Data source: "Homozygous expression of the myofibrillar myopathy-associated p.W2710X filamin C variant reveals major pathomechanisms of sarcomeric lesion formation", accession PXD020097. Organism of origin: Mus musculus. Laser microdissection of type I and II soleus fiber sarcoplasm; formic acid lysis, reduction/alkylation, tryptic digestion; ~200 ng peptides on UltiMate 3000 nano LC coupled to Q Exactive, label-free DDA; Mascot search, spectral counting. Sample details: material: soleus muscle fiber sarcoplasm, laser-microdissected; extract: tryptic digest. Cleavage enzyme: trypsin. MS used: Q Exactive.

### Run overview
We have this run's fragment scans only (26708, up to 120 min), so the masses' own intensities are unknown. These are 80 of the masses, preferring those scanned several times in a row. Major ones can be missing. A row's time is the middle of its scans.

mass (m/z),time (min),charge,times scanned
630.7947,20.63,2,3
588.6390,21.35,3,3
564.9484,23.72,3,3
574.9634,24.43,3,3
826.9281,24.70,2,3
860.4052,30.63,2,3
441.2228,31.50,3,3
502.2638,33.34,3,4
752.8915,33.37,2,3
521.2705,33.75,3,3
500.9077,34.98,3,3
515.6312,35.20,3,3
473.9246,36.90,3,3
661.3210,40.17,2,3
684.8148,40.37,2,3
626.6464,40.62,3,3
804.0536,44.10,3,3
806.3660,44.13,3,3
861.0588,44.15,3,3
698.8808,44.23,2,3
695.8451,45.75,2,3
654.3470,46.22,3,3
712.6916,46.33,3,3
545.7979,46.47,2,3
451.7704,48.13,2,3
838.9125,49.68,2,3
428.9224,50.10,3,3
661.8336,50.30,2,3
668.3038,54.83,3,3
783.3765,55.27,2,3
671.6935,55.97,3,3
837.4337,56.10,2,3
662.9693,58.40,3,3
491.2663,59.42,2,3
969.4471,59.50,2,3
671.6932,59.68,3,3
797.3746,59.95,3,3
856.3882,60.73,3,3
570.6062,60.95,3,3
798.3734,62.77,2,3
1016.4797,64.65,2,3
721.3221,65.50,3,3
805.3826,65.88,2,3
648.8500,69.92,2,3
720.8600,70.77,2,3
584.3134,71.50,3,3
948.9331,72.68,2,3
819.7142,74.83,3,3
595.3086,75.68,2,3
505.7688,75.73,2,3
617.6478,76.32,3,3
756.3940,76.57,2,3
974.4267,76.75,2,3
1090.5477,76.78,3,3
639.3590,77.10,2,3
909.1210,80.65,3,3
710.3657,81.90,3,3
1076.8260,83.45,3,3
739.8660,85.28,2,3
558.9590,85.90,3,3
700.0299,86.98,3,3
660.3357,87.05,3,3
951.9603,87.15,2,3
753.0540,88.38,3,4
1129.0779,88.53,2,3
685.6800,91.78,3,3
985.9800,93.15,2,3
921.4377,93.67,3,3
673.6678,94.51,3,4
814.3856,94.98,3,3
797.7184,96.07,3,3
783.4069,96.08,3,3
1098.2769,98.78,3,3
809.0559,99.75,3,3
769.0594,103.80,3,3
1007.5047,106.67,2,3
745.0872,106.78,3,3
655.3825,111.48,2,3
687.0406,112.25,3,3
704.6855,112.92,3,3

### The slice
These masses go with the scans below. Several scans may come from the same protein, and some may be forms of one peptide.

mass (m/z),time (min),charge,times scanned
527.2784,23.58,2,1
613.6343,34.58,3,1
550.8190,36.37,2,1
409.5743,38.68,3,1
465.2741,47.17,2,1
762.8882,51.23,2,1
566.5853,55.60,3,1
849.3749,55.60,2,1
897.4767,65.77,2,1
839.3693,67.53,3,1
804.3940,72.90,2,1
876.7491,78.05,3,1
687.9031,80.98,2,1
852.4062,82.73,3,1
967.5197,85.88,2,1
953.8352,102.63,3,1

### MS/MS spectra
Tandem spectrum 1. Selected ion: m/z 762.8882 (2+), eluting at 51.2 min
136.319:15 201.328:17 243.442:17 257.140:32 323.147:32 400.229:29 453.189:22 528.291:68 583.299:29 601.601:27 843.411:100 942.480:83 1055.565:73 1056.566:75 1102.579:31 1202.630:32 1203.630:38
Peak annotations: 843.411 y8 | 942.480 y9 | 1056.566 y10 isotope | 1055.565 y10 | 528.291 y6 | 1203.630 y11 isotope | 1202.630 y11 | 323.147 b3 | 400.229 y4 | 583.299 b5 | 453.189 b4-NH3
Top hit: QGHFIVWEGAPGAR
Certainty: fairly confident
Protein: Obscurin (Obscn, A2AAJ9)

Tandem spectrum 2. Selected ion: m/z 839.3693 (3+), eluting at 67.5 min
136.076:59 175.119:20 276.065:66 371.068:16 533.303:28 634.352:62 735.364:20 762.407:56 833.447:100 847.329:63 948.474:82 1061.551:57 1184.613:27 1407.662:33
Peak annotations: 833.447 y8 | 948.474 y9 | 276.065 int. C(cam)D | 847.329 b8 | 634.352 y6 | 136.076 imm. Y | 1061.551 y10 | 762.407 y7 | 1407.662 y13 | 533.303 y5 | 175.119 y1
Top hit: C(cam)ETGDQGVYVC(cam)DALDAQTSASLR
Certainty: fairly confident
Protein: Obscurin (Obscn, A2AAJ9)

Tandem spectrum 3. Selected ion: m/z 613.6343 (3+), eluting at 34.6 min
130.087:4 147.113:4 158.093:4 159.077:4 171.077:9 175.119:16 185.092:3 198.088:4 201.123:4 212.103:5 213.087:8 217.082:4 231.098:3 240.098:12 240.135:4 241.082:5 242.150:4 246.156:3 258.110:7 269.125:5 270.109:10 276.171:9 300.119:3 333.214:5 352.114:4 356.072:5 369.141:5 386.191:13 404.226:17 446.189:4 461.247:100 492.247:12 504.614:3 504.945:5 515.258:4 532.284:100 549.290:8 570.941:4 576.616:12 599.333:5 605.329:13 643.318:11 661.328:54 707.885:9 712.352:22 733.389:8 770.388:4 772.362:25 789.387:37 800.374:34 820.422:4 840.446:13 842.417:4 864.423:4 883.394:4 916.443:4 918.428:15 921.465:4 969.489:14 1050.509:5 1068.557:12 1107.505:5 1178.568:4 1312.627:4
Peak annotations: 461.247 y5 | 532.284 y6 | 661.328 y7 | 789.387 y8 | 772.362 y8-NH3 | 404.226 y4 | 175.119 y1 | 918.428 y9 | 386.191 y8-H2O^2 | 605.329 b5 | 240.098 int. EQ-H2O | 492.247 b4 | 643.318 y7-H2O | 276.171 b2 | 733.389 b6 | 213.087 int. TE-H2O | 258.110 int. EQ | 1050.509 b9 | 921.465 b8 | 1178.568 b10 | 446.189 int. QSTE | 515.258 y6-NH3 | 159.077 int. GT | 158.093 y1-NH3 | 217.082 int. TD | 820.422 b7 | 242.150 int. LQ | 246.156 y2 | 231.098 int. TE
Top hit: FKTDLQSTEQEAGGTAR
Certainty: confident
Protein: Obscurin (Obscn, A2AAJ9)
Looks chimeric with: LKGTEDEVEKYSESVK [z=3] - 147.113 y1 | 333.214 y3 | 549.290 y5 | 712.352 y6 | 840.446 y7 | 969.489 y8 | 1068.557 y9 | 1312.627 y11

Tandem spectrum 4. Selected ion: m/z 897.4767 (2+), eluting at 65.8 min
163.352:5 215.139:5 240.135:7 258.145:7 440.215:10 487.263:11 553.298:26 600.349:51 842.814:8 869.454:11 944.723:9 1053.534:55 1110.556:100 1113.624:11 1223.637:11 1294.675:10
Peak annotations: 1110.556 y11 | 1053.534 y10 | 600.349 y5 | 553.298 b6-H2O | 487.263 y4 | 1223.637 y12 | 869.454 y8 | 1294.675 y13 | 440.215 int. DLPN | 240.135 int. LGS-H2O | 258.145 int. LGS
Top hit: LLGSEALGPSPGDLPNTR
Certainty: fairly confident
Protein: Obscurin (Obscn, A2AAJ9)

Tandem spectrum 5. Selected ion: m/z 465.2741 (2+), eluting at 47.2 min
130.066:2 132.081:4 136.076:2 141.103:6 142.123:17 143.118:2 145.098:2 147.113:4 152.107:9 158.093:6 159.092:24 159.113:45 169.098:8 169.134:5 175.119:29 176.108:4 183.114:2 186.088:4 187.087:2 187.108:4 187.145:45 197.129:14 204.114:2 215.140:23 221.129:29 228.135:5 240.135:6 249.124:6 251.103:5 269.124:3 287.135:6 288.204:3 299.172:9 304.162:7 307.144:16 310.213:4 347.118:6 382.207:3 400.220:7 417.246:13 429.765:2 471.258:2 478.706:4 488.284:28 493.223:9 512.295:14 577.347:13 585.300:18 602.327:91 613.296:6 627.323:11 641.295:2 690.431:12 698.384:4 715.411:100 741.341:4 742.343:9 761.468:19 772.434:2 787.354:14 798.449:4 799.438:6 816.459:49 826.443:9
Peak annotations: 715.411 y6 | 602.327 y5 | 816.459 y7 | 187.145 a2 | 175.119 y1 | 488.284 y4 | 215.140 b2 | 585.300 y5-NH3 | 197.129 b2-H2O | 417.246 y3 | 299.172 int. INA | 400.220 y3-NH3 | 304.162 y2 | 287.135 y2-NH3 | 799.438 y7-NH3 | 158.093 y1-NH3 | 228.135 int. IN | 186.088 int. NA | 698.384 y6-NH3 | 310.213 b3-H2O | 798.449 y7-H2O | 471.258 y4-NH3
Top hit: LTINALER
Certainty: confident
Protein: Obscurin (Obscn, A2AAJ9)

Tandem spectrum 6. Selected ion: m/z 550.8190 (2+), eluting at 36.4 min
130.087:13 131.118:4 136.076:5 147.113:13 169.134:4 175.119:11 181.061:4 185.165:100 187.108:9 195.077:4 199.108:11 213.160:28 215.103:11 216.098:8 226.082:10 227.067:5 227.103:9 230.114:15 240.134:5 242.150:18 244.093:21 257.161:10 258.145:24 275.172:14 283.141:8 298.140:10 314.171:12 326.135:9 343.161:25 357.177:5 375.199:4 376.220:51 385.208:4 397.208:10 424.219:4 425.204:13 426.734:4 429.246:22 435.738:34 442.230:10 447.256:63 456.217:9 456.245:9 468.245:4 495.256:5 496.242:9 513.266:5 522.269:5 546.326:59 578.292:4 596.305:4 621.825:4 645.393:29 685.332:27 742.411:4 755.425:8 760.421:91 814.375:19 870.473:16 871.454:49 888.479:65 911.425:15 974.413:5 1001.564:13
Peak annotations: 185.165 a2 | 760.421 y7 | 888.479 y8 | 447.256 y4 | 546.326 y5 | 376.220 y3 | 871.454 y8-NH3 | 435.738 y8-H2O^2 | 645.393 y6 | 213.160 b2 | 343.161 int. QDV | 258.145 y2-NH3 | 429.246 y4-H2O | 244.093 int. QD | 242.150 int. LQ | 870.473 y8-H2O | 230.114 int. TQ | 275.172 y2 | 147.113 y1 | 130.087 y1-NH3 | 1001.564 y9 | 314.171 int. DVV | 215.103 int. DV | 257.161 y2-H2O | 442.230 int. QDVV | 456.245 b4 | 187.108 int. DV-CO | 216.098 int. QD-CO | 357.177 int. LQD | 742.411 y7-H2O | 385.208 int. DVVA
Top hit: VLQDVVATQK
Certainty: confident
Protein: Obscurin (Obscn, A2AAJ9)

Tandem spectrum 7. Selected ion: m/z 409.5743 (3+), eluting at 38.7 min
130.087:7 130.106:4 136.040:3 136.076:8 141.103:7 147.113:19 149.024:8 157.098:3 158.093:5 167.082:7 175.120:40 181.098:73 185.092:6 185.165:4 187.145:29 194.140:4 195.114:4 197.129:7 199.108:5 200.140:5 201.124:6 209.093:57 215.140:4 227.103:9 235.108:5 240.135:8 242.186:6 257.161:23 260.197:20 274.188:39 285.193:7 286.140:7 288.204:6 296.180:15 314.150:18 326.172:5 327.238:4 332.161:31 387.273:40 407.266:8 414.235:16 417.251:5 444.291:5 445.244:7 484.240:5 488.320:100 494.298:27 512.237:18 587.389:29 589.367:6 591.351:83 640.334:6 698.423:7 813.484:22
Peak annotations: 488.320 y4 | 175.120 y1 | 387.273 y3 | 274.188 y2 | 587.389 y5 | 257.161 y2-NH3 | 813.484 y7 | 414.235 b3 | 698.423 y6-H2O | 285.193 b2 | 640.334 b5 | 326.172 int. PEV | 199.108 b3-NH3^2 | 158.093 y1-NH3 | 484.240 int. KEPE | 194.140 y3^2 | 157.098 b1
Top hit: (cam)-VKEPEVTIVR
Certainty: leaning
Other possibilities: VK(cam)EPEVTIVR, doubtful
Protein: Obscurin (Obscn, A2AAJ9)

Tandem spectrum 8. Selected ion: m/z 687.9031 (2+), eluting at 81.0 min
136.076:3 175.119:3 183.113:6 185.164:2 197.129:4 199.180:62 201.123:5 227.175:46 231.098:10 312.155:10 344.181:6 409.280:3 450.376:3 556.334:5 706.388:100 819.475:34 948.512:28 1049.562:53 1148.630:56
Peak annotations: 706.388 y6 | 199.180 a2 | 1148.630 y10 | 1049.562 y9 | 227.175 b2 | 819.475 y7 | 948.512 y8 | 231.098 int. TE | 344.181 int. TEL | 183.113 int. VT-H2O | 201.123 int. VT | 556.334 b5 | 197.129 int. PV | 409.280 b4-H2O | 175.119 y1
Top hit: LIVTELPVSFTR
Certainty: confident
Protein: Obscurin (Obscn, A2AAJ9)

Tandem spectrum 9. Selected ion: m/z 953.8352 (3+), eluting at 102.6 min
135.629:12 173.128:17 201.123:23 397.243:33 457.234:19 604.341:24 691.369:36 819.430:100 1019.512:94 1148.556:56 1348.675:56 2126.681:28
Peak annotations: 819.430 y9 | 1019.512 y11 | 1348.675 y14 | 1148.556 y12 | 691.369 y7 | 397.243 b4-H2O | 604.341 y6 | 201.123 b2 | 173.128 a2
Top hit: SLTILGLTLEDAGQVTVEAEGASSSAALR
Certainty: fairly confident
Protein: Obscurin (Obscn, A2AAJ9)

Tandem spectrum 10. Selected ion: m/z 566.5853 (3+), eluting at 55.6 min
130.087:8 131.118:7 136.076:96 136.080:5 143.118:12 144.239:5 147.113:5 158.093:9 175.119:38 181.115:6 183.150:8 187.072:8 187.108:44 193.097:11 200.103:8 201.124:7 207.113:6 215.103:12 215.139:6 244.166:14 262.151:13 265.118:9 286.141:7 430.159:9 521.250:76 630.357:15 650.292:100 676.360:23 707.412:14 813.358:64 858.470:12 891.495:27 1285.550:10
Peak annotations: 650.292 y5 | 136.076 imm. Y | 521.250 y4 | 813.358 y6 | 187.108 a2 | 175.119 y1 | 262.151 y2 | 215.103 b2 | 158.093 y1-NH3 | 430.159 int. AQDD | 200.103 int. AQ | 187.072 int. DA | 286.141 b3 | 181.115 y3^2
Top hit: DVAQDDAGLYEC(cam)VSR
Certainty: confident
Protein: Obscurin (Obscn, A2AAJ9)

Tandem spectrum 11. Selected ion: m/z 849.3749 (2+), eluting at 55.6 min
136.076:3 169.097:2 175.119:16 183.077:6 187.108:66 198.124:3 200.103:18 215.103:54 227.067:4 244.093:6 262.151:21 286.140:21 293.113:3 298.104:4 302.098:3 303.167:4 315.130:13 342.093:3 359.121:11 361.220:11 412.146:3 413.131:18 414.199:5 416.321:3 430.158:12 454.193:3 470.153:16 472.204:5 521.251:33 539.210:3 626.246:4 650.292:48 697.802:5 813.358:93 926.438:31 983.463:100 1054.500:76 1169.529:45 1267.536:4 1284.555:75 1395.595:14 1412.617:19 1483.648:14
The same neutral mass as scan 10, in a different charge state and at about the same time. Recurring here: scan 10's b2, b3, y1, y2, y4, y5 and y6.
Peak annotations: 983.463 y8 | 813.358 y6 | 1054.500 y9 | 1284.555 y11 | 187.108 a2 | 215.103 b2 | 650.292 y5 | 1169.529 y10 | 521.251 y4 | 926.438 y7 | 286.140 b3 | 262.151 y2 | 1412.617 y12 | 200.103 int. AQ | 175.119 y1 | 1483.648 y13 | 1395.595 y12-NH3 | 315.130 int. AQD | 430.158 int. AQDD | 361.220 y3 | 359.121 int. QDD | 244.093 int. QD | 697.802 y12-H2O^2 | 414.199 b4 | 626.246 b6-H2O | 1267.536 y11-NH3 | 293.113 int. YE | 302.098 int. DDA | 136.076 imm. Y
Top hit: DVAQDDAGLYEC(cam)VSR
Certainty: confident
Protein: Obscurin (Obscn, A2AAJ9)

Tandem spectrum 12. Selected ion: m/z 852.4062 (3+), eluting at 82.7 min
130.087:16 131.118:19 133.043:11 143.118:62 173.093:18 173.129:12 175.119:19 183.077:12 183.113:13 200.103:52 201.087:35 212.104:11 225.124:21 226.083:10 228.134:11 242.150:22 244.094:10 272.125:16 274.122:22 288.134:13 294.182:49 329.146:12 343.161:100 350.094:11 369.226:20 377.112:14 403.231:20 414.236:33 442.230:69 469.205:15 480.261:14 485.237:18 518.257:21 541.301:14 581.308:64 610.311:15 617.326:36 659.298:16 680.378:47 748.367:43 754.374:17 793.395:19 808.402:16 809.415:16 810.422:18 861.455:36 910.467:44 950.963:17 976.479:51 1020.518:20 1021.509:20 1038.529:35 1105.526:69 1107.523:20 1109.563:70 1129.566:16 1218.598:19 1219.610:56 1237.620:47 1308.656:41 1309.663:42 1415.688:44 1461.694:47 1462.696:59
Peak annotations: 1109.563 y9 | 1105.526 y20-NH3^2 | 581.308 y4 | 1219.610 y10-H2O | 200.103 int. AQ | 294.182 y2 | 680.378 y5 | 1237.620 y10 | 910.467 y7 | 1309.663 y11 isotope | 1308.656 y11 | 1038.529 y8 | 201.087 b2 | 1020.518 y8-H2O | 173.093 a2 | 754.374 b9-H2O | 659.298 b8 | 809.415 y6 | 272.125 b3 | 130.087 y1-NH3 | 610.311 y10-H2O^2 | 469.205 b6-H2O | 480.261 y3 | 377.112 int. SC(cam)E | 288.134 int. TW | 183.077 b2-H2O | 329.146 b4 | 133.043 imm. C(cam)
Top hit: AEAGASATLSC(cam)EVAQAQTEVTWFK
Certainty: confident
Protein: Obscurin (Obscn, A2AAJ9)

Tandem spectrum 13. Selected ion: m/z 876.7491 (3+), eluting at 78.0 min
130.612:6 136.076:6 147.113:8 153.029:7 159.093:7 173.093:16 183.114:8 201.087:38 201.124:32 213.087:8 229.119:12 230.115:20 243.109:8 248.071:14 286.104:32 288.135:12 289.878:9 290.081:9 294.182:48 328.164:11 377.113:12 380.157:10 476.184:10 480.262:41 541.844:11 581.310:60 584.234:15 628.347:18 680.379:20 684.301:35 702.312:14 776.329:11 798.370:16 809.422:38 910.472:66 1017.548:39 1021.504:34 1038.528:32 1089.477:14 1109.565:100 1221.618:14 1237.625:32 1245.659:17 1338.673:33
Peak annotations: 1109.565 y9 | 910.472 y7 | 581.310 y4 | 294.182 y2 | 480.262 y3 | 809.422 y6 | 201.087 b2 | 684.301 b8-H2O | 1021.504 y8-NH3 | 1338.673 y11 | 1237.625 y10 | 1038.528 y8 | 201.124 int. LS | 230.115 int. TQ | 680.379 y5 | 173.093 a2 | 798.370 b9-NH3 | 584.234 b7-NH3 | 248.071 int. SC(cam) | 702.312 b8 | 229.119 int. EV | 377.113 int. SC(cam)E | 288.135 int. TW | 328.164 int. QAQ | 476.184 int. SC(cam)EV | 290.081 int. C(cam)E | 243.109 int. AGN | 183.114 int. LS-H2O | 147.113 y1 | 159.093 imm. W
Top hit: AEAGNSATLSC(cam)EVTQAQTEVTWFK
Certainty: confident
Protein: Obscurin (Obscn, A2AAJ9)

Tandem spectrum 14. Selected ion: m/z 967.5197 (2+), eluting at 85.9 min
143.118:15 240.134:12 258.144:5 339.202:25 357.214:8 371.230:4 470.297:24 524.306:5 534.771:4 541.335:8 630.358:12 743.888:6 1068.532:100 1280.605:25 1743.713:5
Peak annotations: 1068.532 y10 | 339.202 b3-H2O | 1280.605 y12 | 470.297 b4 | 143.118 a1 | 630.358 y6 | 240.134 b2-H2O | 357.214 b3 | 541.335 b5 | 258.144 b2 | 534.771 y10^2 | 371.230 int. SVLA
Top hit: (cam)-LSVLALPDPPEDAEVVGR
Certainty: tentative
Protein: Obscurin (Obscn, A2AAJ9), if the peptide is right

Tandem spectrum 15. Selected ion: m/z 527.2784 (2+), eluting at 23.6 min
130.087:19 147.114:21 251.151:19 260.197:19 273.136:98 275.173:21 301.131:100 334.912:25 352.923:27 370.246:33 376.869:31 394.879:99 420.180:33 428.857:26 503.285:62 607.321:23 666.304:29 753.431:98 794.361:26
Peak annotations: 301.131 b2 | 753.431 y6 | 273.136 a2 | 503.285 y4 | 420.180 b3-H2O | 370.246 y3-H2O | 666.304 b5 | 794.361 b6 | 147.114 y1 | 251.151 int. HI | 260.197 y2 | 130.087 y1-NH3
Top hit: HYHIDQLK
Certainty: confident
Protein: Obscurin (Obscn, A2AAJ9)

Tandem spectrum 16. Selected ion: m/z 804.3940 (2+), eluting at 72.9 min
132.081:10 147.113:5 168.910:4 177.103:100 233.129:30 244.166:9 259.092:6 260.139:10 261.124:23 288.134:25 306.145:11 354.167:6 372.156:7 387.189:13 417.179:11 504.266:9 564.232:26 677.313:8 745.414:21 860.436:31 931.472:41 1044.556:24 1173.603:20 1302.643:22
Peak annotations: 177.103 a1 | 931.472 y8 | 860.436 y7 | 564.232 b4 | 288.134 b2-H2O | 1044.556 y9 | 1302.643 y11 | 745.414 y6 | 1173.603 y10 | 387.189 y3-H2O | 306.145 b2 | 417.179 b3-H2O | 504.266 y4 | 677.313 b5 | 259.092 int. EE | 147.113 y1
Top hit: (cam)-FTEELADLQVEEK
Certainty: leaning
Protein: Obscurin (Obscn, A2AAJ9), if the peptide is right

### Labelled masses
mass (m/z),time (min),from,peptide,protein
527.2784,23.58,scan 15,HYHIDQLK,Obscn
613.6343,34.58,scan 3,FKTDLQSTEQEAGGTAR,Obscn
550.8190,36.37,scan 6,VLQDVVATQK,Obscn
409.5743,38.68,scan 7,(cam)-VKEPEVTIVR (site uncertain),Obscn
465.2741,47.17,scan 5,LTINALER,Obscn
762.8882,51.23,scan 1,QGHFIVWEGAPGAR,Obscn
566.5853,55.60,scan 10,DVAQDDAGLYEC(cam)VSR,Obscn
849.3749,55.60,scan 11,DVAQDDAGLYEC(cam)VSR,Obscn
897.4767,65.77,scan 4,LLGSEALGPSPGDLPNTR,Obscn
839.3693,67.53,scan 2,C(cam)ETGDQGVYVC(cam)DALDAQTSASLR,Obscn
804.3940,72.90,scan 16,(cam)-FTEELADLQVEEK (uncertain),"Obscn, if the peptide is right"
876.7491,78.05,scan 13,AEAGNSATLSC(cam)EVTQAQTEVTWFK,Obscn
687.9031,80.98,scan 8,LIVTELPVSFTR,Obscn
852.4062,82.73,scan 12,AEAGASATLSC(cam)EVAQAQTEVTWFK,Obscn
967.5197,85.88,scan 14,(cam)-LSVLALPDPPEDAEVVGR (only a guess),"Obscn, if the peptide is right"
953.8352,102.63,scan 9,SLTILGLTLEDAGQVTVEAEGASSSAALR,Obscn

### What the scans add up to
- Scans 1, 2, 3, 4, 5, 6, 7, 8, 9, 10, 11, 12, 13 and 15: 13 peptides of Obscurin (Obscn, A2AAJ9). These scans cover residues 765-779, 875-898, 967-990, 2387-2415, 2592-2613, 2659-2681, 3404-3411, 5015-5031, 5099-5108, 5892-5899, 6848-6861 and 7195-7212 of its 8886 residues. Scans 14 and 16 may belong here too.